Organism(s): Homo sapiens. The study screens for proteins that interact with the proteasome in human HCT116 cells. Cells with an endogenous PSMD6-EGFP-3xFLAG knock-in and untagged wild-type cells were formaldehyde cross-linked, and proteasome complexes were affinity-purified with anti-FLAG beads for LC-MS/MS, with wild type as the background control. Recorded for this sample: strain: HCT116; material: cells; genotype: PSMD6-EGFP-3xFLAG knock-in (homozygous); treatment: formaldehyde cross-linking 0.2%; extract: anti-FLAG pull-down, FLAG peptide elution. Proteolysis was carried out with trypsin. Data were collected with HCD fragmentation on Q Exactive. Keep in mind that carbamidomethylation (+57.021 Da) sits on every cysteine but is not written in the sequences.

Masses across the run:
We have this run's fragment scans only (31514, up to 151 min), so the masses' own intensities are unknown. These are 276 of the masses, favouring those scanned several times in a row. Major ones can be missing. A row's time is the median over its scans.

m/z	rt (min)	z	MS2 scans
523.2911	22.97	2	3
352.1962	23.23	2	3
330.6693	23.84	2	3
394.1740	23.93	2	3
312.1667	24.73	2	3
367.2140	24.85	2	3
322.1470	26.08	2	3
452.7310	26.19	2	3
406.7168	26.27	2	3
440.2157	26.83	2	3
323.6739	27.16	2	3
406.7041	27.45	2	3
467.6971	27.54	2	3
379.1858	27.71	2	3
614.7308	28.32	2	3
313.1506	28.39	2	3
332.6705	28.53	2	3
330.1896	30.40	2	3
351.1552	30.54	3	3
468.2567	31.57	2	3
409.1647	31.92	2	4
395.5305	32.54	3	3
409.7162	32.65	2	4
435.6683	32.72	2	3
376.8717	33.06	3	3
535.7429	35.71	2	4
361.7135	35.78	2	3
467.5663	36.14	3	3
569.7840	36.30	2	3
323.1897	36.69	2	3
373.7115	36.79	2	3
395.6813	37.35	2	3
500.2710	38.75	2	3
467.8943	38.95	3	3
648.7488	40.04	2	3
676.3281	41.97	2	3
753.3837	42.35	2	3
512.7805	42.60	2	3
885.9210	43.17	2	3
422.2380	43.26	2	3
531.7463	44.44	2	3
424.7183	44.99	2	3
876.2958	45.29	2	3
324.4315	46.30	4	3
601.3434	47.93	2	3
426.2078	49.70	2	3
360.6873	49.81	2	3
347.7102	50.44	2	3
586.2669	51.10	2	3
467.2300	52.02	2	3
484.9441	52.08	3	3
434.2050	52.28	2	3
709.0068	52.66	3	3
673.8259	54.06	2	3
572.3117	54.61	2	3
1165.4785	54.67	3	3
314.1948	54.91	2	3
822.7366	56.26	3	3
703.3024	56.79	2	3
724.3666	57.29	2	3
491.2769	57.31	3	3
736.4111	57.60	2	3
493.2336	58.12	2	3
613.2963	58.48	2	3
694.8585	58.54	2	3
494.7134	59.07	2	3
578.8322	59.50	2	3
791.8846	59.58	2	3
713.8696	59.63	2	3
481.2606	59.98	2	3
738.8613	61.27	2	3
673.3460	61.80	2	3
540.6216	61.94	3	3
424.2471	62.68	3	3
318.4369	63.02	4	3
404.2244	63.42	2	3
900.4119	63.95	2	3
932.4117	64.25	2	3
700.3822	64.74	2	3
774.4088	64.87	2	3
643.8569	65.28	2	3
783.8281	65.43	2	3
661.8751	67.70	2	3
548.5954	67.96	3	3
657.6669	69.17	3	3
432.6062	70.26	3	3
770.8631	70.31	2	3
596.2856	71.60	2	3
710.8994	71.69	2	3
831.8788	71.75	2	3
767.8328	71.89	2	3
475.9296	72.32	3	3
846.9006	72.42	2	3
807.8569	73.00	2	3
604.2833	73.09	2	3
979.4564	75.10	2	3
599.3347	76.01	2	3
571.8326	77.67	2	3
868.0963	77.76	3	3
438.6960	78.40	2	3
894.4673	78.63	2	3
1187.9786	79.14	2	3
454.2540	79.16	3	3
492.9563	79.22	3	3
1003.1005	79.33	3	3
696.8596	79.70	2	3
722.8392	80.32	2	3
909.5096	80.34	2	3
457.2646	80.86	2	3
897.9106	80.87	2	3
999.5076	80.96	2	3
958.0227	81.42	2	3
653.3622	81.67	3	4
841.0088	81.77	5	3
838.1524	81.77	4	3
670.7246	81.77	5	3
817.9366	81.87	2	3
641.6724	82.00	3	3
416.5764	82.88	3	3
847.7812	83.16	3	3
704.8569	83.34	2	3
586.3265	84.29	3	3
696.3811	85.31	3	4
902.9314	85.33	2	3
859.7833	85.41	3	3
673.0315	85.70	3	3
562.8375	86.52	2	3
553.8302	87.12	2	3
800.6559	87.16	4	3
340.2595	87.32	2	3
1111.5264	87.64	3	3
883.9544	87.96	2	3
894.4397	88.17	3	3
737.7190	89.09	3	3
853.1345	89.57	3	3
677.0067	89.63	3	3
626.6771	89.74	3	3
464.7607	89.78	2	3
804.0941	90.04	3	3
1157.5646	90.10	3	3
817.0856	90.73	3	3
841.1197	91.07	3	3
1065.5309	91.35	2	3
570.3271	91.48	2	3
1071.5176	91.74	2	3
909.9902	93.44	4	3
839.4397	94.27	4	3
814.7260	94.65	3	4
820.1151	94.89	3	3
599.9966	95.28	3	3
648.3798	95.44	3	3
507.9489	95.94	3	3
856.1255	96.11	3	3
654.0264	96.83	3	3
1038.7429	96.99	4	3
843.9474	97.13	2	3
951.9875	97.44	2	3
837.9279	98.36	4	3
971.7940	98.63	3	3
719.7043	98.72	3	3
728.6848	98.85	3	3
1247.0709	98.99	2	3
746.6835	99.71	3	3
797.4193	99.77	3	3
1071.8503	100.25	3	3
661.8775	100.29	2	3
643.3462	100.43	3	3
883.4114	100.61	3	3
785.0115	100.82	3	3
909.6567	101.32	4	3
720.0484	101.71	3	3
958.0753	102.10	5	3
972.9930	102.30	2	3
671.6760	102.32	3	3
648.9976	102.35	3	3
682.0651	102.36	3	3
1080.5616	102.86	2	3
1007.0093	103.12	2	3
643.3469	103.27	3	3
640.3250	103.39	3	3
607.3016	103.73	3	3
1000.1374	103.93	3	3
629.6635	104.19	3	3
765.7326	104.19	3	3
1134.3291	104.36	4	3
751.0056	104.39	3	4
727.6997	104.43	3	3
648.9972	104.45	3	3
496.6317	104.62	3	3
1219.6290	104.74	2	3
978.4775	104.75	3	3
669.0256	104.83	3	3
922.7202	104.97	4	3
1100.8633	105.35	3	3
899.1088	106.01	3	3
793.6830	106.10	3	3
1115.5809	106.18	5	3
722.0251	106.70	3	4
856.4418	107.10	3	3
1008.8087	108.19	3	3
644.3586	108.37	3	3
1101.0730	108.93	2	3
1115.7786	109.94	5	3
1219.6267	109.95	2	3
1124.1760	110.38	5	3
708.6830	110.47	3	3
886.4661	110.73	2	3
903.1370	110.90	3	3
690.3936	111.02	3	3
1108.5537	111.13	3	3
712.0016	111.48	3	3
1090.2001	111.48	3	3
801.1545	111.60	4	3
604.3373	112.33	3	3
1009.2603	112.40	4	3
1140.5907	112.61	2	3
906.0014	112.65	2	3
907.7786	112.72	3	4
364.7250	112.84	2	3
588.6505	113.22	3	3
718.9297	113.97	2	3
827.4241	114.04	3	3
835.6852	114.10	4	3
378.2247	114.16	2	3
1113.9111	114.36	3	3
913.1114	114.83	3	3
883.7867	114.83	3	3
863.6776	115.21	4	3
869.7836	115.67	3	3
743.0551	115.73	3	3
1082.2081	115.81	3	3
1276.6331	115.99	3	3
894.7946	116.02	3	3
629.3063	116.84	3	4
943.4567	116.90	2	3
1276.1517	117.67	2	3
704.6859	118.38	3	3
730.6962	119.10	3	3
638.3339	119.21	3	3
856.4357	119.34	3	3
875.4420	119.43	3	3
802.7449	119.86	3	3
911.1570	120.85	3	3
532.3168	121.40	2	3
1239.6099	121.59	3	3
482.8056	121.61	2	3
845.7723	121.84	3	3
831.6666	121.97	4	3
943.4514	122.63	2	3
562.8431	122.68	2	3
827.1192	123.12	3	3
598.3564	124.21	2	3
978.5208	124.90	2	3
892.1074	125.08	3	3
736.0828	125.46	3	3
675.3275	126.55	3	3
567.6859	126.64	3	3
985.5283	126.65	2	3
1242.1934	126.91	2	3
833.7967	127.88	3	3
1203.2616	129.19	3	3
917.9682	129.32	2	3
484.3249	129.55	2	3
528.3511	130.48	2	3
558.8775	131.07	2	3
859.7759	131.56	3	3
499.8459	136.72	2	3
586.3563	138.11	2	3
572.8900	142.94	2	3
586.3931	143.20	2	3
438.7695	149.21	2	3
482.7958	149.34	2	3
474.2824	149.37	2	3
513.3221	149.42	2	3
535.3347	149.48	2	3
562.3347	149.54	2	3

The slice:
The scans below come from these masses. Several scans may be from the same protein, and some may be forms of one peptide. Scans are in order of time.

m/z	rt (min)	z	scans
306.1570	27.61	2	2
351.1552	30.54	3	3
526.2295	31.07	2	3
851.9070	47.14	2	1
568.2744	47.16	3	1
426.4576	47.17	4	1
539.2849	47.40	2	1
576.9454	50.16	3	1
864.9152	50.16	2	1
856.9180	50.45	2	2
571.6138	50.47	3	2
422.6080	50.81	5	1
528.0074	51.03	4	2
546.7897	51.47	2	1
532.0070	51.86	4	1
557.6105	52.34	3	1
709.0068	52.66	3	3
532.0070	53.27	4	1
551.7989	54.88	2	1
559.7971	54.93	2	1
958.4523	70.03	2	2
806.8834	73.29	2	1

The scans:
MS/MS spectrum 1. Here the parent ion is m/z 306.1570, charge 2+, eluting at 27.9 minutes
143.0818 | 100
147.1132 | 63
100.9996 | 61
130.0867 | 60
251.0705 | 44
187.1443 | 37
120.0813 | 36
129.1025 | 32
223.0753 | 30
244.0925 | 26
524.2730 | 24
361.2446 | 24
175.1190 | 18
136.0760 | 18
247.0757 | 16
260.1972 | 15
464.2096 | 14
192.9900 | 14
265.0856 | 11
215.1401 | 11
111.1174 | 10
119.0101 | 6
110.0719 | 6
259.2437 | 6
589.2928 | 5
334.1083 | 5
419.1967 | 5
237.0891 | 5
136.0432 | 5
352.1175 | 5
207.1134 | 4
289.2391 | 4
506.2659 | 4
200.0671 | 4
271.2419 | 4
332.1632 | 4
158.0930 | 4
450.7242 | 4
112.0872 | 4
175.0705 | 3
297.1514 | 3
What each peak is: -
Leading candidate: unidentified

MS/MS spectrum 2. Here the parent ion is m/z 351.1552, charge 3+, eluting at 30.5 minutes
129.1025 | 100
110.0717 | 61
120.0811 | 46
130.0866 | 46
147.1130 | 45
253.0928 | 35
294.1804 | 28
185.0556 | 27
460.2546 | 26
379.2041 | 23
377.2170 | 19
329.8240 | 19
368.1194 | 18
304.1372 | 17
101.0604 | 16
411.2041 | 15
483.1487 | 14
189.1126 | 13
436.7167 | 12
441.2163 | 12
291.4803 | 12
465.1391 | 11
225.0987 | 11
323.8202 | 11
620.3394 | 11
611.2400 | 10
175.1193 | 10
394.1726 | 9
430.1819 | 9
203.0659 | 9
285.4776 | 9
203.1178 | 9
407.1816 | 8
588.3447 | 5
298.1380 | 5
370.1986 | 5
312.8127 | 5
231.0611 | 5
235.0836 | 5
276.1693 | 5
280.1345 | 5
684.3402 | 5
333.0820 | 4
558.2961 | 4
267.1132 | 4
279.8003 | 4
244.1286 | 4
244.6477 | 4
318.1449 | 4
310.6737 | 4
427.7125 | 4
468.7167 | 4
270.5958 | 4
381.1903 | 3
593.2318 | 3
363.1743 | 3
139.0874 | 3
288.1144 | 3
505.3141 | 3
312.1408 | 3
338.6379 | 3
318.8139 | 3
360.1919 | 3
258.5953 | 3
What each peak is:
| m/z | ion |
|---|---|
| 147.1130 | y1 |
| 294.1804 | y2 |
| 441.2163 | y3 |
| 684.3402 | y5 |
| 411.2041 | y6²⁺ |
| 468.7167 | y7²⁺ |
| 312.8127 | y7³⁺ |
| 231.0611 | b2 |
| 368.1194 | b3 |
| 483.1487 | b4 |
| 611.2400 | b5 |
| 129.1025 | y1-H2O |
| 130.0866 | y1-NH3 |
| 276.1693 | y2-H2O |
| 377.2170 | y3-CH4SO |
| 505.3141 | y4-CH4SO |
| 620.3394 | y5-CH4SO |
| 379.2041 | y6-CH4SO²⁺ |
| 436.7167 | y7-CH4SO²⁺ |
| 465.1391 | b4-H2O |
| 593.2318 | b5-H2O |
| 203.0659 | a2 |
| 329.8240 | parent-CH4SO³⁺ |
| 381.1903 | internal-HDK |
| 110.0717 | Imm-H |
| 120.0811 | Imm-F |
Leading candidate: DDHDKM(ox)FK, probability 0.99

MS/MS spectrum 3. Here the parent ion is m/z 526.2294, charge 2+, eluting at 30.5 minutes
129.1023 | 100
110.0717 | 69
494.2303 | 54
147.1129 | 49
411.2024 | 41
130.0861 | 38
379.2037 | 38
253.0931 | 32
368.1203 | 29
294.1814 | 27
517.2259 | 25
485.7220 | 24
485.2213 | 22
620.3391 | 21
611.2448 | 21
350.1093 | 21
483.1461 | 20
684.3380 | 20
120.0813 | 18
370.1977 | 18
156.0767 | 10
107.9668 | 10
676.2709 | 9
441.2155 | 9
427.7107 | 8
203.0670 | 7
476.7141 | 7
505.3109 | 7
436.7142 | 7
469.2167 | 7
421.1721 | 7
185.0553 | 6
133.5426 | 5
The same neutral mass as scan 2, at another charge and at about the same time. Shared peaks include scan 2's b3, b4, b5, y1, y2, y3, y5 and y6²⁺.
What each peak is:
| m/z | ion |
|---|---|
| 147.1129 | y1 |
| 294.1814 | y2 |
| 441.2155 | y3 |
| 684.3380 | y5 |
| 411.2024 | y6²⁺ |
| 368.1203 | b3 |
| 483.1461 | b4 |
| 611.2448 | b5 |
| 129.1023 | y1-H2O |
| 130.0861 | y1-NH3 |
| 505.3109 | y4-CH4SO |
| 620.3391 | y5-CH4SO |
| 379.2037 | y6-CH4SO²⁺ |
| 350.1093 | b3-H2O |
| 203.0670 | a2 |
| 494.2303 | parent-CH4SO²⁺ |
| 517.2259 | parent-H2O²⁺ |
| 253.0931 | internal-DH |
| 110.0717 | Imm-H |
| 120.0813 | Imm-F |
Leading candidate: DDHDKM(ox)FK, probability 0.99

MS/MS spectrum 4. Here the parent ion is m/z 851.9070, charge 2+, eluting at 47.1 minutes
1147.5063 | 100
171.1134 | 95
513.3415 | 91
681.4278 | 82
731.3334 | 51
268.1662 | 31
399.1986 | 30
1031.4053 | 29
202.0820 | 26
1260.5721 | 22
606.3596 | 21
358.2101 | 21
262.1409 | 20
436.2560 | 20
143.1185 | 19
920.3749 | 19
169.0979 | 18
What each peak is:
| m/z | ion |
|---|---|
| 262.1409 | y2 |
| 399.1986 | y3 |
| 920.3749 | y7 |
| 1147.5063 | y9 |
| 1260.5721 | y10 |
| 731.3334 | y12²⁺ |
| 171.1134 | b2 |
| 1031.4053 | y8-NH3 |
| 143.1185 | a2 |
| 202.0820 | internal-SN |
Leading candidate: VAASNIVQM(diox)KDDHDK, probability 0.80

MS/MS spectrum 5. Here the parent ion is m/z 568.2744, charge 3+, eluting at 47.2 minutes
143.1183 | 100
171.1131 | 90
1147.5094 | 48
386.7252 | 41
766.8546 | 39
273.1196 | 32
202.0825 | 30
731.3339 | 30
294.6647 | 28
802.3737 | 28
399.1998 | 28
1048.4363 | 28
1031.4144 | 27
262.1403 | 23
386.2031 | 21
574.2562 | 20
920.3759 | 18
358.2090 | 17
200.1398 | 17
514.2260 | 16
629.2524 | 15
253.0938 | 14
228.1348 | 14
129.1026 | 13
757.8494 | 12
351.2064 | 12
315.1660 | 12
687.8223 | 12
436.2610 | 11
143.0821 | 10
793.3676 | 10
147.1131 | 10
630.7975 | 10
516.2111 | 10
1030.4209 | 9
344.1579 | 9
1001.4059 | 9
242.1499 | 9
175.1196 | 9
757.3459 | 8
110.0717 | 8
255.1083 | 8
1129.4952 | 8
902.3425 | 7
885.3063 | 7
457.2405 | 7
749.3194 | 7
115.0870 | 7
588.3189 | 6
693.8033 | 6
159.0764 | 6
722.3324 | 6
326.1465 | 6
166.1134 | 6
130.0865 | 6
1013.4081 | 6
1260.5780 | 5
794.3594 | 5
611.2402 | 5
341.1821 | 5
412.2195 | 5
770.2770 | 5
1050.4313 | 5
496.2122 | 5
What each peak is:
| m/z | ion |
|---|---|
| 147.1131 | y1 |
| 262.1403 | y2 |
| 399.1998 | y3 |
| 514.2260 | y4 |
| 629.2524 | y5 |
| 757.3459 | y6 |
| 920.3759 | y7 |
| 1048.4363 | y8 |
| 1147.5094 | y9 |
| 574.2562 | y9²⁺ |
| 1260.5780 | y10 |
| 630.7975 | y10²⁺ |
| 687.8223 | y11²⁺ |
| 731.3339 | y12²⁺ |
| 766.8546 | y13²⁺ |
| 802.3737 | y14²⁺ |
| 171.1131 | b2 |
| 242.1499 | b3 |
| 129.1026 | y1-H2O |
| 130.0865 | y1-NH3 |
| 496.2122 | y4-H2O |
| 611.2402 | y5-H2O |
| 1030.4209 | y8-H2O |
| 1031.4144 | y8-NH3 |
| 516.2111 | y8-NH3²⁺ |
| 1129.4952 | y9-H2O |
| 722.3324 | y12-H2O²⁺ |
| 757.8494 | y13-H2O²⁺ |
| 793.3676 | y14-H2O²⁺ |
| 143.1183 | a2 |
| 115.0870 | internal-AA-CO |
| 143.0821 | internal-AA |
| 159.0764 | internal-AS |
| 200.1398 | internal-NI-CO |
| 202.0825 | internal-SN |
| 228.1348 | internal-NI |
| 253.0938 | internal-DH |
| 255.1083 | internal-ASN-H2O |
| 273.1196 | internal-ASN |
| 315.1660 | internal-SNI |
| 344.1579 | internal-AASN |
| 386.2031 | internal-ASNI |
| 110.0717 | Imm-H |
Leading candidate: VAASNIVQM(diox)KDDHDK, probability 0.90

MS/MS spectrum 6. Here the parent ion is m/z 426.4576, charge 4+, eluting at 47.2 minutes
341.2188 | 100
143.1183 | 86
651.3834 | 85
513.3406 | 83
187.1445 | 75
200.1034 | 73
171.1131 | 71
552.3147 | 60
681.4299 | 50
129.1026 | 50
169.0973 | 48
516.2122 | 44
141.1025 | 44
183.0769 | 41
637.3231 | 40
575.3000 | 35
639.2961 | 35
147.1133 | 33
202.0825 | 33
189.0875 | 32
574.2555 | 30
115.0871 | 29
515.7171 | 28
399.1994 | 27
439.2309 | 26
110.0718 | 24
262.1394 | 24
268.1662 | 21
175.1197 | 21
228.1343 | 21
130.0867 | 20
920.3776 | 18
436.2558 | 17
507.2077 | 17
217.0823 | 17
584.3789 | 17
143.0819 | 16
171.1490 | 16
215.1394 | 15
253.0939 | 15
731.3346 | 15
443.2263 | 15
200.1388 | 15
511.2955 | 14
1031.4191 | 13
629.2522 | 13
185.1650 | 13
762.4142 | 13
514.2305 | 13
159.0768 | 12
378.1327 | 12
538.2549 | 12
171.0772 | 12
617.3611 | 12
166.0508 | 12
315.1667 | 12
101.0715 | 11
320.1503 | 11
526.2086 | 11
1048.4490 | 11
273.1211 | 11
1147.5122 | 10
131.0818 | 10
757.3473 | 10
Same neutral mass as scan 5, in a different charge state and at about the same time. The peaks in common include that scan's y4, y5, y6, y7, y8, y9, y9²⁺ and y12²⁺.
What each peak is:
| m/z | ion |
|---|---|
| 147.1133 | y1 |
| 262.1394 | y2 |
| 399.1994 | y3 |
| 200.1034 | y3²⁺ |
| 514.2305 | y4 |
| 629.2522 | y5 |
| 757.3473 | y6 |
| 920.3776 | y7 |
| 1048.4490 | y8 |
| 1147.5122 | y9 |
| 574.2555 | y9²⁺ |
| 731.3346 | y12²⁺ |
| 171.1131 | b2 |
| 443.2263 | b5 |
| 129.1026 | y1-H2O |
| 130.0867 | y1-NH3 |
| 1031.4191 | y8-NH3 |
| 515.7171 | y8-H2O²⁺ |
| 516.2122 | y8-NH3²⁺ |
| 143.1183 | a2 |
| 273.1211 | internal-ASN |
| 315.1667 | internal-SNI |
| 341.2188 | internal-IVQ |
| 101.0715 | Imm-Q |
| 110.0718 | Imm-H |
Leading candidate: VAASNIVQM(diox)KDDHDK, probability 0.90

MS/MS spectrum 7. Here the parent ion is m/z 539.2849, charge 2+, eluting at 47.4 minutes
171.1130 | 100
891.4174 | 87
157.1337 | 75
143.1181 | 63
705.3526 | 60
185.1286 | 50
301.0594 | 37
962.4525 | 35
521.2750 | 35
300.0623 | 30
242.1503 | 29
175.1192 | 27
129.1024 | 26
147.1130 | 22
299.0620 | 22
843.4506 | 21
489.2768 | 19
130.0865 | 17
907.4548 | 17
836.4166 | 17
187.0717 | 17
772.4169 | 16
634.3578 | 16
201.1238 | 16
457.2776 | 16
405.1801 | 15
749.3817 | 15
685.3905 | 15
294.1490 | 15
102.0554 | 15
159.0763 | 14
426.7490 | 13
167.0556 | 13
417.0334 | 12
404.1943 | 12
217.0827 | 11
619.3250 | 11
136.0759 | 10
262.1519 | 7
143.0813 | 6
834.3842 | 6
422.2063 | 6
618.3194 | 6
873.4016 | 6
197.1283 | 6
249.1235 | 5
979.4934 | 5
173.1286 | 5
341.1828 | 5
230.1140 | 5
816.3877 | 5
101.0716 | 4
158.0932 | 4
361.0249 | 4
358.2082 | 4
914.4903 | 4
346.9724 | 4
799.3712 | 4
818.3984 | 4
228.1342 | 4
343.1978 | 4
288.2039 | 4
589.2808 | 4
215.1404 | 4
Relative to scan 5, the neutral mass is about 625.25 Da lighter. Shared peaks include scan 5's b2, b3 and y1.
What each peak is:
| m/z | ion |
|---|---|
| 147.1130 | y1 |
| 294.1490 | y2 |
| 422.2063 | y3 |
| 521.2750 | y4 |
| 634.3578 | y5 |
| 749.3817 | y6 |
| 836.4166 | y7 |
| 907.4548 | y8 |
| 171.1130 | b2 |
| 242.1503 | b3 |
| 129.1024 | y1-H2O |
| 130.0865 | y1-NH3 |
| 358.2082 | y3-CH4SO |
| 404.1943 | y3-H2O |
| 405.1801 | y3-NH3 |
| 457.2776 | y4-CH4SO |
| 685.3905 | y6-CH4SO |
| 772.4169 | y7-CH4SO |
| 818.3984 | y7-H2O |
| 914.4903 | y9-CH4SO |
| 143.1181 | a2 |
| 230.1140 | internal-AAS |
| 101.0716 | Imm-Q |
Leading candidate: VAASN(deam)IVQM(ox)K, probability 0.99

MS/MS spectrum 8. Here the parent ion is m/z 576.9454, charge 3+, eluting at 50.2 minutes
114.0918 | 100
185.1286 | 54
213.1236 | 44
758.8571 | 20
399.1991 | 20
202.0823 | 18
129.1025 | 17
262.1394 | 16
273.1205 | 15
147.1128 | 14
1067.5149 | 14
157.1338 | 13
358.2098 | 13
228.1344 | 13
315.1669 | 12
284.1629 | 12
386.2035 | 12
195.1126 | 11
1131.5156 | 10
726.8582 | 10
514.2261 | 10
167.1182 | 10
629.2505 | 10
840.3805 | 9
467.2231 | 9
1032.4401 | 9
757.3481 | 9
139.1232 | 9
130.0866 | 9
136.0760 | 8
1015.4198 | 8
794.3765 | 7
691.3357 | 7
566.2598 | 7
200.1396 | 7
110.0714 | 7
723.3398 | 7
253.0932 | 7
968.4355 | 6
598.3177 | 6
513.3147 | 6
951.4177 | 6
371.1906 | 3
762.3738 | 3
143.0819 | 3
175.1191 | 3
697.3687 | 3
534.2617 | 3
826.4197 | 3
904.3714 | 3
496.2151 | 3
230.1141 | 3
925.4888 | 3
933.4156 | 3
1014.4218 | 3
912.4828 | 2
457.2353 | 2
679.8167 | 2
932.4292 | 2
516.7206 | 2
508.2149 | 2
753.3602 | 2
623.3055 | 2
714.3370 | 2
Against scan 5, this peptide measures about 26.01 Da heavier. The peaks in common include that scan's y1, y2, y3, y4, y5 and y6.
What each peak is:
| m/z | ion |
|---|---|
| 147.1128 | y1 |
| 262.1394 | y2 |
| 399.1991 | y3 |
| 514.2261 | y4 |
| 629.2505 | y5 |
| 757.3481 | y6 |
| 1032.4401 | y8 |
| 516.7206 | y8²⁺ |
| 1131.5156 | y9 |
| 566.2598 | y9²⁺ |
| 679.8167 | y11²⁺ |
| 723.3398 | y12²⁺ |
| 758.8571 | y13²⁺ |
| 794.3765 | y14²⁺ |
| 213.1236 | b2 |
| 284.1629 | b3 |
| 371.1906 | b4 |
| 598.3177 | b6 |
| 129.1025 | y1-H2O |
| 130.0866 | y1-NH3 |
| 496.2151 | y4-H2O |
| 840.3805 | y7-CH4SO |
| 1014.4218 | y8-H2O |
| 1015.4198 | y8-NH3 |
| 508.2149 | y8-NH3²⁺ |
| 1067.5149 | y9-CH4SO |
| 534.2617 | y9-CH4SO²⁺ |
| 691.3357 | y12-CH4SO²⁺ |
| 714.3370 | y12-H2O²⁺ |
| 726.8582 | y13-CH4SO²⁺ |
| 762.3738 | y14-CH4SO²⁺ |
| 195.1126 | b2-H2O |
| 467.2231 | b5-H2O |
| 114.0918 | a1 |
| 185.1286 | a2 |
| 143.0819 | internal-AA |
| 200.1396 | internal-NI-CO |
| 202.0823 | internal-SN |
| 228.1344 | internal-NI |
| 230.1141 | internal-AAS |
| 253.0932 | internal-DH |
| 273.1205 | internal-ASN |
| 315.1669 | internal-SNI |
| 386.2035 | internal-ASNI |
| 110.0714 | Imm-H |
Leading candidate: (ac)-VAASNIVQM(ox)KDDHDK, probability 0.85

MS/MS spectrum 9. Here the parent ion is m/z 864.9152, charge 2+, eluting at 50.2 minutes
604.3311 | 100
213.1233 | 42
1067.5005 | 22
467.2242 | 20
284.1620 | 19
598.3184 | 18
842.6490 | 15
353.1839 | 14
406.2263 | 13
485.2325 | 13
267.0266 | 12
What each peak is:
| m/z | ion |
|---|---|
| 213.1233 | b2 |
| 284.1620 | b3 |
| 485.2325 | b5 |
| 598.3184 | b6 |
| 353.1839 | b4-H2O |
| 467.2242 | b5-H2O |
Leading candidate: (ac)-VAASNIVQM(ox)KDDHDK, probability 0.40

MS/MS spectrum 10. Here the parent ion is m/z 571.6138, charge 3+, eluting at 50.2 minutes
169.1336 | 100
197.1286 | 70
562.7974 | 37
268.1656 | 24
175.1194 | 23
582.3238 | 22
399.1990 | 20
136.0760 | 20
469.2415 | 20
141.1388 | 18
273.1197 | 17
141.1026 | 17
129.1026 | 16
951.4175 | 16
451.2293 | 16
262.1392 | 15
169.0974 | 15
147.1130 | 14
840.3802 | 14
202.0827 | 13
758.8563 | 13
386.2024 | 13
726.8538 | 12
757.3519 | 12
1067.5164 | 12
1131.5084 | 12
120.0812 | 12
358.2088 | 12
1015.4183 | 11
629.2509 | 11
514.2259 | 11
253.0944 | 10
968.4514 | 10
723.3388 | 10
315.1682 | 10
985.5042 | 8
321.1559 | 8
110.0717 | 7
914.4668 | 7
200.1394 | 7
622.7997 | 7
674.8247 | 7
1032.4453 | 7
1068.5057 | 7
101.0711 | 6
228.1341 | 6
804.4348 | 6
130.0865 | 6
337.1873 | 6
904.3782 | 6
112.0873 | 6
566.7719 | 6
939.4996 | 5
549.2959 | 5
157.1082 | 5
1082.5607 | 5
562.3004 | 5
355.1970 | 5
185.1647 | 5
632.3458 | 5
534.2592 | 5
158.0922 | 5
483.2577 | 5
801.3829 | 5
Compared with scan 8, this peptide measures about 15.99 Da lighter. Recurring here: scan 8's y3, y4, y5, y6, y8, y9, y12²⁺ and y13²⁺. Shifted by that mass: that scan's b2 to 197.1286, b3 to 268.1656, b4 to 355.1970, b6 to 582.3238.
What each peak is:
| m/z | ion |
|---|---|
| 147.1130 | y1 |
| 262.1392 | y2 |
| 399.1990 | y3 |
| 514.2259 | y4 |
| 629.2509 | y5 |
| 757.3519 | y6 |
| 904.3782 | y7 |
| 1032.4453 | y8 |
| 1131.5084 | y9 |
| 622.7997 | y10²⁺ |
| 723.3388 | y12²⁺ |
| 758.8563 | y13²⁺ |
| 197.1286 | b2 |
| 268.1656 | b3 |
| 355.1970 | b4 |
| 469.2415 | b5 |
| 582.3238 | b6 |
| 129.1026 | y1-H2O |
| 130.0865 | y1-NH3 |
| 840.3802 | y7-CH4SO |
| 1015.4183 | y8-NH3 |
| 1067.5164 | y9-CH4SO |
| 726.8538 | y13-CH4SO²⁺ |
| 337.1873 | b4-H2O |
| 451.2293 | b5-H2O |
| 169.1336 | a2 |
| 200.1394 | internal-NI-CO |
| 202.0827 | internal-SN |
| 228.1341 | internal-NI |
| 253.0944 | internal-DH |
| 273.1197 | internal-ASN |
| 315.1682 | internal-SNI |
| 386.2024 | internal-ASNI |
| 101.0711 | Imm-Q |
| 110.0717 | Imm-H |
Leading candidate: (+26)-VAASNIVQM(ox)KDDHDK, probability 0.90

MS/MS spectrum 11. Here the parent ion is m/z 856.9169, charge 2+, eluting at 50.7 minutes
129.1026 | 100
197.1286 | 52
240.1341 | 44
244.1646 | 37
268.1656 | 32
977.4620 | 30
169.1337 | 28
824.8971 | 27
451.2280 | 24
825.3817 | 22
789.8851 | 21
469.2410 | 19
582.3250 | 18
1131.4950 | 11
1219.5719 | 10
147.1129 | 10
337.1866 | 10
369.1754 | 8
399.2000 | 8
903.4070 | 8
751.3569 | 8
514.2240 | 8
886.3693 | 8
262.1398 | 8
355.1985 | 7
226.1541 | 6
Same neutral mass as scan 10, at another charge and at about the same time. Shared peaks include that scan's b3, b4, b5, b6, y1, y2, y3 and y4.
What each peak is:
| m/z | ion |
|---|---|
| 147.1129 | y1 |
| 262.1398 | y2 |
| 399.2000 | y3 |
| 514.2240 | y4 |
| 197.1286 | b2 |
| 268.1656 | b3 |
| 355.1985 | b4 |
| 469.2410 | b5 |
| 582.3250 | b6 |
| 129.1026 | y1-H2O |
| 886.3693 | y7-H2O |
| 337.1866 | b4-H2O |
| 451.2280 | b5-H2O |
| 169.1337 | a2 |
Leading candidate: (+26)-VAASNIVQM(ox)KDDHDK, probability 0.90

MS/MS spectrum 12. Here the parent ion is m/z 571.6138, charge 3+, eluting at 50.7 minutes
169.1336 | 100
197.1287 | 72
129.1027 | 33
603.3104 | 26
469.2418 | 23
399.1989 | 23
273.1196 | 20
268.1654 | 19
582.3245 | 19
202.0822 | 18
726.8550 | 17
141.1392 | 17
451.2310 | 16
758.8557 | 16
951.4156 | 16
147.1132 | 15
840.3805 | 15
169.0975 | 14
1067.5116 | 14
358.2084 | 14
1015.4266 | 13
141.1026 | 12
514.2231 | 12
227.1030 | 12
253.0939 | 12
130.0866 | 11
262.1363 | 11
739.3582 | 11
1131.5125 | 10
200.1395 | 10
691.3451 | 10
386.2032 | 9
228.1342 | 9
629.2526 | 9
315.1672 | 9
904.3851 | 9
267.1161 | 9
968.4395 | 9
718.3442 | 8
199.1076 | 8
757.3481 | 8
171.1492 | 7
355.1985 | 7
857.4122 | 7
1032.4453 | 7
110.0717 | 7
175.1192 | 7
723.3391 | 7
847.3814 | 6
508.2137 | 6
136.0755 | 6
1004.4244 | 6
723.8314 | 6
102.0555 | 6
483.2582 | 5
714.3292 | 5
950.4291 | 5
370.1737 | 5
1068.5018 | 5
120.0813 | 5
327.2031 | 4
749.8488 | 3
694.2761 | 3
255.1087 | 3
Same precursor as scan 10. The peaks in common include scan 10's y4, y5, y6, y7, y8, y9, y12²⁺ and y13²⁺.
What each peak is:
| m/z | ion |
|---|---|
| 147.1132 | y1 |
| 399.1989 | y3 |
| 514.2231 | y4 |
| 629.2526 | y5 |
| 757.3481 | y6 |
| 904.3851 | y7 |
| 1032.4453 | y8 |
| 1131.5125 | y9 |
| 723.3391 | y12²⁺ |
| 758.8557 | y13²⁺ |
| 197.1287 | b2 |
| 268.1654 | b3 |
| 355.1985 | b4 |
| 469.2418 | b5 |
| 582.3245 | b6 |
| 129.1027 | y1-H2O |
| 130.0866 | y1-NH3 |
| 370.1737 | y6-H2O²⁺ |
| 840.3805 | y7-CH4SO |
| 968.4395 | y8-CH4SO |
| 508.2137 | y8-NH3²⁺ |
| 1067.5116 | y9-CH4SO |
| 714.3292 | y12-H2O²⁺ |
| 726.8550 | y13-CH4SO²⁺ |
| 749.8488 | y13-H2O²⁺ |
| 451.2310 | b5-H2O |
| 169.1336 | a2 |
| 327.2031 | a4 |
| 200.1395 | internal-NI-CO |
| 202.0822 | internal-SN |
| 228.1342 | internal-NI |
| 253.0939 | internal-DH |
| 255.1087 | internal-ASN-H2O |
| 273.1196 | internal-ASN |
| 315.1672 | internal-SNI |
| 386.2032 | internal-ASNI |
| 110.0717 | Imm-H |
Leading candidate: (+26)-VAASNIVQM(ox)KDDHDK, probability 0.90

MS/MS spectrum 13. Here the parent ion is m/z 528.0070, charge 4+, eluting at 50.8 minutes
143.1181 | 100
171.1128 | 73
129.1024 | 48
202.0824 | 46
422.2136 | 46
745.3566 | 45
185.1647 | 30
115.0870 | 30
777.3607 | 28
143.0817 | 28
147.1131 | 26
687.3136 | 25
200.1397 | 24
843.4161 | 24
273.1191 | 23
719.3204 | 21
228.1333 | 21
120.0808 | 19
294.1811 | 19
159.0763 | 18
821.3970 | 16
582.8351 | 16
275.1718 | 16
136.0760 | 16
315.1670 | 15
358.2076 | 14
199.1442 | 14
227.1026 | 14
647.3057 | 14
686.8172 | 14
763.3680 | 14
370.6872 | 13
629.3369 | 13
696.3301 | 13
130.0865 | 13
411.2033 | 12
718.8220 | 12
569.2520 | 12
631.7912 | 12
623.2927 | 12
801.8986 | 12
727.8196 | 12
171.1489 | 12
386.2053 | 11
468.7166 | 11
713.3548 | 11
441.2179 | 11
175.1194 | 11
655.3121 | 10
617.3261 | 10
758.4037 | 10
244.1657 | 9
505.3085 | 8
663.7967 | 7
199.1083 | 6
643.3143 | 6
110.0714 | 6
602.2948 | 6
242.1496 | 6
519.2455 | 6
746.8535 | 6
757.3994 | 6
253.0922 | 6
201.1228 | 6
Against scan 3, this peptide measures about 1057.55 Da heavier. Shared peaks include that scan's y1, y2, y3 and y6²⁺.
What each peak is:
| m/z | ion |
|---|---|
| 147.1131 | y1 |
| 294.1811 | y2 |
| 441.2179 | y3 |
| 821.3970 | y6 |
| 411.2033 | y6²⁺ |
| 468.7166 | y7²⁺ |
| 663.7967 | y10²⁺ |
| 727.8196 | y11²⁺ |
| 777.3607 | y12²⁺ |
| 623.2927 | y15³⁺ |
| 171.1128 | b2 |
| 242.1496 | b3 |
| 129.1024 | y1-H2O |
| 130.0865 | y1-NH3 |
| 757.3994 | y6-CH4SO |
| 718.8220 | y11-H2O²⁺ |
| 719.3204 | y11-NH3²⁺ |
| 745.3566 | y12-CH4SO²⁺ |
| 143.1181 | a2 |
| 273.1191 | internal-ASN |
| 315.1670 | internal-SNI |
| 386.2053 | internal-ASNI |
| 110.0714 | Imm-H |
| 120.0808 | Imm-F |
Leading candidate: VAASNIVQM(ox)KDDHDKM(ox)FK, probability 0.99

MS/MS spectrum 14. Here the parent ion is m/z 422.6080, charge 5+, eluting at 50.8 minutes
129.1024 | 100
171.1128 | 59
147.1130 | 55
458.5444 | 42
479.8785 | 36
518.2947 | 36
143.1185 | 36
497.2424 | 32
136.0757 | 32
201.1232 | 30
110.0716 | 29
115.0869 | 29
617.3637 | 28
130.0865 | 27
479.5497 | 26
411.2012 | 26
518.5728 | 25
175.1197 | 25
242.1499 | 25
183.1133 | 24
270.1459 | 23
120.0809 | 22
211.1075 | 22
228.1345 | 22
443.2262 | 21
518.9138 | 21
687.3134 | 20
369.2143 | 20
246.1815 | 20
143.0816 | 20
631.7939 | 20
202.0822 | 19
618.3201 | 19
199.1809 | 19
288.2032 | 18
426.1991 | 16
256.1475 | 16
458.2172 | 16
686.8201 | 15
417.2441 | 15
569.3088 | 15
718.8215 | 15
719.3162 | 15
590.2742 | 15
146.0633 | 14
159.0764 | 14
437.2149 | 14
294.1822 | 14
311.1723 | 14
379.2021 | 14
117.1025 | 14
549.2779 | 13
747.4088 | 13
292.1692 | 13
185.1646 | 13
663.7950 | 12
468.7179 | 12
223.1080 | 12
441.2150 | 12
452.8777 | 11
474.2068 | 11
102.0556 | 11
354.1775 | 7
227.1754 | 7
The same neutral mass as scan 13, at another charge and at about the same time. Recurring here: scan 13's b2, b3, y1, y2, y3, y6²⁺, y7²⁺ and y10²⁺.
What each peak is:
| m/z | ion |
|---|---|
| 147.1130 | y1 |
| 294.1822 | y2 |
| 441.2150 | y3 |
| 569.3088 | y4 |
| 411.2012 | y6²⁺ |
| 468.7179 | y7²⁺ |
| 590.2742 | y9²⁺ |
| 663.7950 | y10²⁺ |
| 518.5728 | y12³⁺ |
| 171.1128 | b2 |
| 242.1499 | b3 |
| 443.2262 | b5 |
| 129.1024 | y1-H2O |
| 130.0865 | y1-NH3 |
| 379.2021 | y6-CH4SO²⁺ |
| 631.7939 | y10-CH4SO²⁺ |
| 718.8215 | y11-H2O²⁺ |
| 719.3162 | y11-NH3²⁺ |
| 311.1723 | b4-H2O |
| 426.1991 | b5-NH3 |
| 143.1185 | a2 |
| 110.0716 | Imm-H |
| 120.0809 | Imm-F |
Leading candidate: VAASNIVQM(ox)KDDHDKM(ox)FK, probability 0.99

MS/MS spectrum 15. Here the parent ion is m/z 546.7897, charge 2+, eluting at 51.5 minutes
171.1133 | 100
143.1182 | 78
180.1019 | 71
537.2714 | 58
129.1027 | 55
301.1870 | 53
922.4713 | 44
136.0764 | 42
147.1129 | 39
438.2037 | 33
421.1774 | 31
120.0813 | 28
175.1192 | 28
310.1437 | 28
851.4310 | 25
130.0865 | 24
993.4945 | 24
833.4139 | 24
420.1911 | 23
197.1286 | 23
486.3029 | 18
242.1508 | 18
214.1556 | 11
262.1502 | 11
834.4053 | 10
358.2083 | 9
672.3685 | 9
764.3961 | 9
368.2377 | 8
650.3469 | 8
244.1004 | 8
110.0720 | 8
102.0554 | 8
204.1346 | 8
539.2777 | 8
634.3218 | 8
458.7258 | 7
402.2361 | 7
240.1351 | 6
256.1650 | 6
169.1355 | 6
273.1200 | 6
Against scan 6, the neutral mass is about 610.24 Da lighter. The peaks in common include that scan's b2 and y1. Shifted by that mass: that scan's y7 to 310.1437 (y2 here), y8 to 438.2037 (y3 here), y9 to 537.2714 (y4 here).
What each peak is:
| m/z | ion |
|---|---|
| 147.1129 | y1 |
| 310.1437 | y2 |
| 438.2037 | y3 |
| 537.2714 | y4 |
| 764.3961 | y6 |
| 851.4310 | y7 |
| 922.4713 | y8 |
| 993.4945 | y9 |
| 171.1133 | b2 |
| 242.1508 | b3 |
| 129.1027 | y1-H2O |
| 130.0865 | y1-NH3 |
| 420.1911 | y3-H2O |
| 421.1774 | y3-NH3 |
| 833.4139 | y7-H2O |
| 834.4053 | y7-NH3 |
| 539.2777 | b6-NH3 |
| 143.1182 | a2 |
| 214.1556 | a3 |
| 273.1200 | internal-ASN |
Leading candidate: VAASNIVQM(diox)K, probability 0.90

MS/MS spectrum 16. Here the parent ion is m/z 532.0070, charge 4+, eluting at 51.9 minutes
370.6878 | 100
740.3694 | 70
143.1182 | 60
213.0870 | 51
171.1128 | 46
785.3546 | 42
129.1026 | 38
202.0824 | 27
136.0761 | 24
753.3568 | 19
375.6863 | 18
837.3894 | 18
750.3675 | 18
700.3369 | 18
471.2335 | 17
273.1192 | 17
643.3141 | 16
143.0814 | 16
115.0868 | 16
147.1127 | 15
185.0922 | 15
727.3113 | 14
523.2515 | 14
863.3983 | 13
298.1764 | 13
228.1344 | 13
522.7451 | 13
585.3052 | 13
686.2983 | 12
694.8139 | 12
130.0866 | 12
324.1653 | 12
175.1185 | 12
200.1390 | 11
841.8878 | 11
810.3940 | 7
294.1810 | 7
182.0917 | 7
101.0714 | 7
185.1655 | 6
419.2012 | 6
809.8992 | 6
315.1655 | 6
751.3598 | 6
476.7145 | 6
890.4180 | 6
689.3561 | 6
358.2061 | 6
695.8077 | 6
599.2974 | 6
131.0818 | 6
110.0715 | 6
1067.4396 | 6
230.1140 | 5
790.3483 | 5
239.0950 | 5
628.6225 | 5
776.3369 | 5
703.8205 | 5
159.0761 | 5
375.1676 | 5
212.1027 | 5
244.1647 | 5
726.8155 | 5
Against scan 14, this peptide measures about 16.00 Da heavier. Shared peaks include that scan's b2, y1 and y2. Moved by the same mass, divided by the ion's charge: that scan's y4 to 585.3052, y6²⁺ to 419.2012, y7²⁺ to 476.7145.
What each peak is:
| m/z | ion |
|---|---|
| 147.1127 | y1 |
| 294.1810 | y2 |
| 585.3052 | y4 |
| 700.3369 | y5 |
| 837.3894 | y6 |
| 419.2012 | y6²⁺ |
| 476.7145 | y7²⁺ |
| 1067.4396 | y8 |
| 785.3546 | y12²⁺ |
| 841.8878 | y13²⁺ |
| 628.6225 | y15³⁺ |
| 171.1128 | b2 |
| 129.1026 | y1-H2O |
| 130.0866 | y1-NH3 |
| 726.8155 | y11-H2O²⁺ |
| 727.3113 | y11-NH3²⁺ |
| 753.3568 | y12-CH4SO²⁺ |
| 776.3369 | y12-H2O²⁺ |
| 809.8992 | y13-CH4SO²⁺ |
| 890.4180 | y14-NH3²⁺ |
| 143.1182 | a2 |
| 212.1027 | internal-AAS-H2O |
| 230.1140 | internal-AAS |
| 273.1192 | internal-ASN |
| 315.1655 | internal-SNI |
| 375.1676 | internal-VQM(ox) |
| 101.0714 | Imm-Q |
| 110.0715 | Imm-H |
| 810.3940 | y13-CH4SO²⁺ isotope |
Leading candidate: VAASNIVQM(ox)KDDHDKM(diox)FK, probability 0.90

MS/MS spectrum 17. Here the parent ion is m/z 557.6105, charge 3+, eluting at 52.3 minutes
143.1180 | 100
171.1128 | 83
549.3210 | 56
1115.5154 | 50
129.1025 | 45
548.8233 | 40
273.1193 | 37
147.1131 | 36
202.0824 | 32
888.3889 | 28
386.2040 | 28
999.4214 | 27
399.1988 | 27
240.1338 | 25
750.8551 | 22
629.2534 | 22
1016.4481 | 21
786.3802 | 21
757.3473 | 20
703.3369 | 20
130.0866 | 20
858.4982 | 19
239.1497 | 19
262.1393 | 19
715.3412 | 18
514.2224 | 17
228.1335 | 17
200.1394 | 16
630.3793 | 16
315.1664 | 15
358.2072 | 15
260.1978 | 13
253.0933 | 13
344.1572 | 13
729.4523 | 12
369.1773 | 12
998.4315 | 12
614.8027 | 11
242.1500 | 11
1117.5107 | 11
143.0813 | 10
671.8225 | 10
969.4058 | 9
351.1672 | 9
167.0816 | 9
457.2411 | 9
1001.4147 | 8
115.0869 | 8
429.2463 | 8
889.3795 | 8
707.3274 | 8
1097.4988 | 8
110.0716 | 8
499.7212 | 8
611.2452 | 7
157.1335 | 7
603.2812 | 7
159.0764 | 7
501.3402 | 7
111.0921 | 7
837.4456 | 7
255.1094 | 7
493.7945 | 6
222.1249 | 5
Compared with scan 6, this peptide measures about 31.99 Da lighter. The peaks in common include scan 6's b2, y1, y2, y3, y4, y5 and y6. Moved by the same mass, divided by the ion's charge: scan 6's y7 to 888.3889, y8 to 1016.4481, y9 to 1115.5154, y12²⁺ to 715.3412.
What each peak is:
| m/z | ion |
|---|---|
| 147.1131 | y1 |
| 262.1393 | y2 |
| 399.1988 | y3 |
| 514.2224 | y4 |
| 629.2534 | y5 |
| 757.3473 | y6 |
| 888.3889 | y7 |
| 1016.4481 | y8 |
| 1115.5154 | y9 |
| 614.8027 | y10²⁺ |
| 671.8225 | y11²⁺ |
| 715.3412 | y12²⁺ |
| 750.8551 | y13²⁺ |
| 786.3802 | y14²⁺ |
| 171.1128 | b2 |
| 242.1500 | b3 |
| 129.1025 | y1-H2O |
| 130.0866 | y1-NH3 |
| 611.2452 | y5-H2O |
| 998.4315 | y8-H2O |
| 999.4214 | y8-NH3 |
| 499.7212 | y8-H2O²⁺ |
| 1097.4988 | y9-H2O |
| 143.1180 | a2 |
| 115.0869 | internal-AA-CO |
| 143.0813 | internal-AA |
| 159.0764 | internal-AS |
| 200.1394 | internal-NI-CO |
| 202.0824 | internal-SN |
| 228.1335 | internal-NI |
| 253.0933 | internal-DH |
| 255.1094 | internal-ASN-H2O |
| 273.1193 | internal-ASN |
| 315.1664 | internal-SNI |
| 344.1572 | internal-AASN |
| 386.2040 | internal-ASNI |
| 110.0716 | Imm-H |
Leading candidate: VAASNIVQMKDDHDK, probability 0.99

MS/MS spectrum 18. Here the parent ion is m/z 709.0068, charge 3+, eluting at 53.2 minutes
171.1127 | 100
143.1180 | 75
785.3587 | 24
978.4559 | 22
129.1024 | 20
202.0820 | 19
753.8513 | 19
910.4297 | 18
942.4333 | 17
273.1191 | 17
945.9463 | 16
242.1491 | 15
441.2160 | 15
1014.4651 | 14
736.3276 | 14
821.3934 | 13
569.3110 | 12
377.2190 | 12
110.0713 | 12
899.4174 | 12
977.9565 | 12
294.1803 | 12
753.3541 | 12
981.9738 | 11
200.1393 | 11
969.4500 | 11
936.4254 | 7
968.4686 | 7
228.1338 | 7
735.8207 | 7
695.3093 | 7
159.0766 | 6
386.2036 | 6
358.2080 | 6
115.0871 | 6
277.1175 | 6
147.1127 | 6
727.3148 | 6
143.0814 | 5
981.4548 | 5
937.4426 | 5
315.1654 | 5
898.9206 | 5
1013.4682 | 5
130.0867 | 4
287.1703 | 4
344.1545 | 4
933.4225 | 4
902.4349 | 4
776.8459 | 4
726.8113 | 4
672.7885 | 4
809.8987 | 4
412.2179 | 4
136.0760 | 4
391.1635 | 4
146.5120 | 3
The same neutral mass as scan 16, at another charge. A modification may sit on another residue here, which would move the fragments between the two sites. Recurring here: that scan's b2, y1, y2 and y12²⁺.
What each peak is:
| m/z | ion |
|---|---|
| 147.1127 | y1 |
| 294.1803 | y2 |
| 441.2160 | y3 |
| 569.3110 | y4 |
| 821.3934 | y6 |
| 936.4254 | y7 |
| 735.8207 | y11²⁺ |
| 785.3587 | y12²⁺ |
| 898.9206 | y14²⁺ |
| 942.4333 | y15²⁺ |
| 977.9565 | y16²⁺ |
| 1013.4682 | y17²⁺ |
| 171.1127 | b2 |
| 242.1491 | b3 |
| 129.1024 | y1-H2O |
| 130.0867 | y1-NH3 |
| 377.2190 | y3-CH4SO |
| 726.8113 | y11-H2O²⁺ |
| 727.3148 | y11-NH3²⁺ |
| 753.3541 | y12-CH4SO²⁺ |
| 776.8459 | y12-NH3²⁺ |
| 910.4297 | y15-CH4SO²⁺ |
| 933.4225 | y15-H2O²⁺ |
| 969.4500 | y16-NH3²⁺ |
| 143.1180 | a2 |
| 115.0871 | internal-AA-CO |
| 143.0814 | internal-AA |
| 159.0766 | internal-AS |
| 200.1393 | internal-NI-CO |
| 202.0820 | internal-SN |
| 228.1338 | internal-NI |
| 273.1191 | internal-ASN |
| 315.1654 | internal-SNI |
| 344.1545 | internal-AASN |
| 386.2036 | internal-ASNI |
| 391.1635 | internal-VQM(diox) |
| 110.0713 | Imm-H |
| 753.8513 | y12-CH4SO²⁺ isotope |
| 978.4559 | y16²⁺ isotope |
Leading candidate: VAASNIVQM(diox)KDDHDKM(ox)FK, probability 0.85

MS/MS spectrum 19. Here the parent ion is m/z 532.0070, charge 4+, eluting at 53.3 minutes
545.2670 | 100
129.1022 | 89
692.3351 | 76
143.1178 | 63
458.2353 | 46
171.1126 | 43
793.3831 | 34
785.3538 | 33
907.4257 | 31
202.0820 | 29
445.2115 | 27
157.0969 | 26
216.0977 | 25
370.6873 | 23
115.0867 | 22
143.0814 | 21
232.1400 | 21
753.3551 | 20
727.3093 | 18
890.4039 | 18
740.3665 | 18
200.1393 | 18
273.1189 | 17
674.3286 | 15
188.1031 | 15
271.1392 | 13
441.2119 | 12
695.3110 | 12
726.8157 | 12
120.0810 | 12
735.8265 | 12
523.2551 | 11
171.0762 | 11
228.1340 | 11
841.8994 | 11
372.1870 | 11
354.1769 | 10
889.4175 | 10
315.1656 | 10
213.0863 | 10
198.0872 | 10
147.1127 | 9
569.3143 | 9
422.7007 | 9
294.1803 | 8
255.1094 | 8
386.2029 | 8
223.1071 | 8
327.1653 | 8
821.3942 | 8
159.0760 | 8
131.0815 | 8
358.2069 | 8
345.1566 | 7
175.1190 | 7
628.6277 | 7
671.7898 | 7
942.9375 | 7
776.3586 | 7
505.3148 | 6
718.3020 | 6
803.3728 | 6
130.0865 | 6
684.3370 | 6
The same precursor as scan 16. A modification may sit on another residue here, which would move the fragments between the two sites. The peaks in common include that scan's b2, y1, y2, y12²⁺, y13²⁺ and y15³⁺.
What each peak is:
| m/z | ion |
|---|---|
| 147.1127 | y1 |
| 294.1803 | y2 |
| 441.2119 | y3 |
| 569.3143 | y4 |
| 684.3370 | y5 |
| 821.3942 | y6 |
| 671.7898 | y10²⁺ |
| 735.8265 | y11²⁺ |
| 785.3538 | y12²⁺ |
| 841.8994 | y13²⁺ |
| 628.6277 | y15³⁺ |
| 171.1126 | b2 |
| 129.1022 | y1-H2O |
| 130.0865 | y1-NH3 |
| 505.3148 | y4-CH4SO |
| 726.8157 | y11-H2O²⁺ |
| 727.3093 | y11-NH3²⁺ |
| 753.3551 | y12-CH4SO²⁺ |
| 776.3586 | y12-H2O²⁺ |
| 890.4039 | y14-NH3²⁺ |
| 143.1178 | a2 |
| 255.1094 | internal-ASN-H2O |
| 273.1189 | internal-ASN |
| 315.1656 | internal-SNI |
| 386.2029 | internal-ASNI |
| 120.0810 | Imm-F |
Leading candidate: VAASNIVQM(diox)KDDHDKM(ox)FK, probability 0.85

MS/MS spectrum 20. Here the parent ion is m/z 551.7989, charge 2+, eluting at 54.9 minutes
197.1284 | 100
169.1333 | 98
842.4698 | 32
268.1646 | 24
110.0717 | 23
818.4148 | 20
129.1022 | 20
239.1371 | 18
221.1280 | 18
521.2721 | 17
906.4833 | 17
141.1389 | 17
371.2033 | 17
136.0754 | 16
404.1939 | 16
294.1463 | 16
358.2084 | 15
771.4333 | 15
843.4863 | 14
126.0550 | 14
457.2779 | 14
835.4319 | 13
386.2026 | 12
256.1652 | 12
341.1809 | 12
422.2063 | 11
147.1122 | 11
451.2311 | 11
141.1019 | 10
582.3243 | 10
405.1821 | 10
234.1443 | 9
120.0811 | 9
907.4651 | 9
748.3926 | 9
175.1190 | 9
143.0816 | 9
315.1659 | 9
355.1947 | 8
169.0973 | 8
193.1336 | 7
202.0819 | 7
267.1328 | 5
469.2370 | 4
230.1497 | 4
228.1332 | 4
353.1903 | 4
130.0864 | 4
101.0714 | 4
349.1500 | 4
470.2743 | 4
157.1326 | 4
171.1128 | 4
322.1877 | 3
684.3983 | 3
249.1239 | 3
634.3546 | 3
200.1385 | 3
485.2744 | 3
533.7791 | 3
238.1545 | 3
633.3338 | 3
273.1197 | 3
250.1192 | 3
Relative to scan 11, this peptide measures about 610.24 Da lighter. Recurring here: scan 11's b2, b3, b4, b5, b6 and y1.
What each peak is:
| m/z | ion |
|---|---|
| 147.1122 | y1 |
| 294.1463 | y2 |
| 422.2063 | y3 |
| 521.2721 | y4 |
| 634.3546 | y5 |
| 748.3926 | y6 |
| 835.4319 | y7 |
| 906.4833 | y8 |
| 197.1284 | b2 |
| 268.1646 | b3 |
| 355.1947 | b4 |
| 469.2370 | b5 |
| 582.3243 | b6 |
| 129.1022 | y1-H2O |
| 130.0864 | y1-NH3 |
| 230.1497 | y2-CH4SO |
| 358.2084 | y3-CH4SO |
| 404.1939 | y3-H2O |
| 405.1821 | y3-NH3 |
| 457.2779 | y4-CH4SO |
| 684.3983 | y6-CH4SO |
| 771.4333 | y7-CH4SO |
| 818.4148 | y7-NH3 |
| 842.4698 | y8-CH4SO |
| 451.2311 | b5-H2O |
| 169.1333 | a2 |
| 143.0816 | internal-AA |
| 200.1385 | internal-NI-CO |
| 202.0819 | internal-SN |
| 228.1332 | internal-NI |
| 273.1197 | internal-ASN |
| 315.1659 | internal-SNI |
| 386.2026 | internal-ASNI |
| 101.0714 | Imm-Q |
Leading candidate: (+26)-VAASNIVQM(ox)K, probability 0.90

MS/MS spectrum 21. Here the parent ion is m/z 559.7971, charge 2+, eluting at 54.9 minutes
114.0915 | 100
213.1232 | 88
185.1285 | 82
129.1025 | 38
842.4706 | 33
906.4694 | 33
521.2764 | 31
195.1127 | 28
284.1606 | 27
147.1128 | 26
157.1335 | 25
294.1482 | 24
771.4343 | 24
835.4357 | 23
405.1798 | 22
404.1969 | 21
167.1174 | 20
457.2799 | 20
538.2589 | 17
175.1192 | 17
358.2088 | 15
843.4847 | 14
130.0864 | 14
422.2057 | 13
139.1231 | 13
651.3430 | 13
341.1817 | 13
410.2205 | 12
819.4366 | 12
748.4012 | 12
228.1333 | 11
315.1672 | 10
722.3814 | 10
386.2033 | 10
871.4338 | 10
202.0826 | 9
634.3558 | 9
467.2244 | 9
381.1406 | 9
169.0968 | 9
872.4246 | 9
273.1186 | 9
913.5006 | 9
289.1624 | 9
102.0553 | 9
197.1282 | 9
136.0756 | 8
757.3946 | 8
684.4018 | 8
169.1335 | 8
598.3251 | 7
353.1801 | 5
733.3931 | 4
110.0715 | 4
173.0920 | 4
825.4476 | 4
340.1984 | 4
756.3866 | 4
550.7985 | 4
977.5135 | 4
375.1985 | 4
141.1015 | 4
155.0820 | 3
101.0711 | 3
Against scan 8, this peptide measures about 610.23 Da lighter. Shared peaks include scan 8's b2, b3, b6 and y1. Shifted by that mass: scan 8's y8 to 422.2057 (y3 here), y9 to 521.2764 (y4 here).
What each peak is:
| m/z | ion |
|---|---|
| 147.1128 | y1 |
| 294.1482 | y2 |
| 422.2057 | y3 |
| 521.2764 | y4 |
| 634.3558 | y5 |
| 748.4012 | y6 |
| 835.4357 | y7 |
| 906.4694 | y8 |
| 977.5135 | y9 |
| 213.1232 | b2 |
| 284.1606 | b3 |
| 598.3251 | b6 |
| 825.4476 | b8 |
| 129.1025 | y1-H2O |
| 130.0864 | y1-NH3 |
| 358.2088 | y3-CH4SO |
| 404.1969 | y3-H2O |
| 405.1798 | y3-NH3 |
| 457.2799 | y4-CH4SO |
| 684.4018 | y6-CH4SO |
| 771.4343 | y7-CH4SO |
| 842.4706 | y8-CH4SO |
| 195.1127 | b2-H2O |
| 353.1801 | b4-H2O |
| 467.2244 | b5-H2O |
| 114.0915 | a1 |
| 185.1285 | a2 |
| 550.7985 | parent-H2O²⁺ |
| 202.0826 | internal-SN |
| 228.1333 | internal-NI |
| 273.1186 | internal-ASN |
| 315.1672 | internal-SNI |
| 386.2033 | internal-ASNI |
| 101.0711 | Imm-Q |
Leading candidate: (ac)-VAASNIVQM(ox)K, probability 0.90

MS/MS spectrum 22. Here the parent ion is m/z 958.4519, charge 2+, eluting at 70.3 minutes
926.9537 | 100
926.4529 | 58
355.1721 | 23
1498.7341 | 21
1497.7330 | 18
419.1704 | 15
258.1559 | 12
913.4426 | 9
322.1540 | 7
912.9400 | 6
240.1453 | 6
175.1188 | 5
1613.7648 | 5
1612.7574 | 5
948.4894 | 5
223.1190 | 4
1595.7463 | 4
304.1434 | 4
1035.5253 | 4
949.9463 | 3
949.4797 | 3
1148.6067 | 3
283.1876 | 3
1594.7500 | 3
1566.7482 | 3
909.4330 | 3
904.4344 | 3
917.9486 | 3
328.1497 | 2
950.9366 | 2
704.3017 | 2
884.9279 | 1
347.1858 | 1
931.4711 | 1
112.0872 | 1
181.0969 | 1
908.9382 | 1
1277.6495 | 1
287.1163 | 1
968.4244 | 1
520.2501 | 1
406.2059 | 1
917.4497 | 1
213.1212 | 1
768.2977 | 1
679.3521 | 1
What each peak is:
| m/z | ion |
|---|---|
| 175.1188 | y1 |
| 679.3521 | y6 |
| 948.4894 | y9 |
| 1035.5253 | y10 |
| 1148.6067 | y11 |
| 1277.6495 | y12 |
| 1497.7330 | y14 |
| 1612.7574 | y15 |
| 884.9279 | y16²⁺ |
| 304.1434 | b2 |
| 419.1704 | b3 |
| 768.2977 | b6 |
| 258.1559 | y2-H2O |
| 406.2059 | y3-NH3 |
| 520.2501 | y4-NH3 |
| 931.4711 | y9-NH3 |
| 1594.7500 | y15-H2O |
| 1595.7463 | y15-NH3 |
| 240.1453 | b2-CH4SO |
| 287.1163 | b2-NH3 |
| 355.1721 | b3-CH4SO |
| 704.3017 | b6-CH4SO |
| 926.4529 | parent-CH4SO²⁺ |
| 949.9463 | parent-NH3²⁺ |
| 112.0872 | Imm-R-NH3 |
| 926.9537 | parent-CH4SO²⁺ isotope |
| 1498.7341 | y14 isotope |
| 1613.7648 | y15 isotope |
Leading candidate: M(ox)RN(deam)GYELSPTAAANFTR, probability 0.99

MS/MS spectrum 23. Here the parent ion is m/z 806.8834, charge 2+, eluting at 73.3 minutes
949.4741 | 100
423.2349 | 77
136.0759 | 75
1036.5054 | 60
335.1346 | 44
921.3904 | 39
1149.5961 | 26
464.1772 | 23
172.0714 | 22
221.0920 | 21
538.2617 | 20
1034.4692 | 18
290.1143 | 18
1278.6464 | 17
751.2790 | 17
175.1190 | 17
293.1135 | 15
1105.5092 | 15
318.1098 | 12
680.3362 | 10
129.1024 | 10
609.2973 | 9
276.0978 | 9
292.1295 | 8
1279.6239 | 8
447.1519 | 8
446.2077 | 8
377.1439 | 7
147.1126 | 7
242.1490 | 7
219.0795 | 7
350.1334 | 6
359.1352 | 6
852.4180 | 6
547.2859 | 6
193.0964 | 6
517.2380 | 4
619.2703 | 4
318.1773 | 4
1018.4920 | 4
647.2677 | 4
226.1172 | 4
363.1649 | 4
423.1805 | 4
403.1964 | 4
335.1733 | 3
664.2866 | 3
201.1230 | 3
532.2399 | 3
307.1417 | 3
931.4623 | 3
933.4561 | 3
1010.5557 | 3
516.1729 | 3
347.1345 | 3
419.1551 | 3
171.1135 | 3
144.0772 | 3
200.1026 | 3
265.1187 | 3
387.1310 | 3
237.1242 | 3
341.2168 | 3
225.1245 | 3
What each peak is:
| m/z | ion |
|---|---|
| 175.1190 | y1 |
| 423.2349 | y3 |
| 538.2617 | y4 |
| 609.2973 | y5 |
| 680.3362 | y6 |
| 852.4180 | y8 |
| 949.4741 | y9 |
| 1036.5054 | y10 |
| 1149.5961 | y11 |
| 172.0714 | b2 |
| 335.1346 | b3 |
| 464.1772 | b4 |
| 664.2866 | b6 |
| 931.4623 | y9-H2O |
| 1018.4920 | y10-H2O |
| 318.1098 | b3-NH3 |
| 447.1519 | b4-NH3 |
| 647.2677 | b6-NH3 |
| 144.0772 | a2 |
| 307.1417 | a3 |
| 193.0964 | internal-GY-CO |
| 201.1230 | internal-LS |
| 221.0920 | internal-GY |
| 265.1187 | internal-YE-CO |
| 293.1135 | internal-YE |
| 350.1334 | internal-GYE |
| 136.0759 | Imm-Y |
Leading candidate: NGYELSPTAAAN(deam)FTR, probability 0.99

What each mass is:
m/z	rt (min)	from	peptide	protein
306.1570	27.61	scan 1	unlabelled	-
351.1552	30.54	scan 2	DDHDKM(ox)FK	PSMB2
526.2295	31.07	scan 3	DDHDKM(ox)FK	PSMB2
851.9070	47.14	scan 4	VAASNIVQM(diox)KDDHDK (uncertain)	PSMB2, if the peptide is right
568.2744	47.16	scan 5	VAASNIVQM(diox)KDDHDK	PSMB2
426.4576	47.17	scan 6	VAASNIVQM(diox)KDDHDK	PSMB2
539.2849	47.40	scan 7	VAASN(deam)IVQM(ox)K	PSMB2
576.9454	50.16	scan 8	(ac)-VAASNIVQM(ox)KDDHDK	PSMB2
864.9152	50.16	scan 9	(ac)-VAASNIVQM(ox)KDDHDK (only a guess)	PSMB2, if the peptide is right
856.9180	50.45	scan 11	(+26)-VAASNIVQM(ox)KDDHDK	PSMB2
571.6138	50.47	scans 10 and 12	(+26)-VAASNIVQM(ox)KDDHDK	PSMB2
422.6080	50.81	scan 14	VAASNIVQM(ox)KDDHDKM(ox)FK	PSMB2
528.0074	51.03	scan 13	VAASNIVQM(ox)KDDHDKM(ox)FK	PSMB2
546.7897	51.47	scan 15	VAASNIVQM(diox)K	PSMB2
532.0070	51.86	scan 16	VAASNIVQM(ox)KDDHDKM(diox)FK	PSMB2
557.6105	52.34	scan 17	VAASNIVQMKDDHDK	PSMB2
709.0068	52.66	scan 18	VAASNIVQM(diox)KDDHDKM(ox)FK	PSMB2
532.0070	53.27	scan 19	VAASNIVQM(diox)KDDHDKM(ox)FK	PSMB2
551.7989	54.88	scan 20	(+26)-VAASNIVQM(ox)K	PSMB2
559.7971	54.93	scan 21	(ac)-VAASNIVQM(ox)K	PSMB2
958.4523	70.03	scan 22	M(ox)RN(deam)GYELSPTAAANFTR	PSMB2
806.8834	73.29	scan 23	NGYELSPTAAAN(deam)FTR	PSMB2

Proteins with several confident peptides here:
- Scans 2, 3, 5, 6, 7, 8, 10, 11, 12, 13, 14, 15, 16, 17, 18, 19, 20, 21, 22 and 23: 6 peptides of Proteasome subunit beta type-2 (PSMB2, P49721). These scans cover residues 20-37 and 69-85 of its 201 residues. Scans 4 and 9 may belong here too.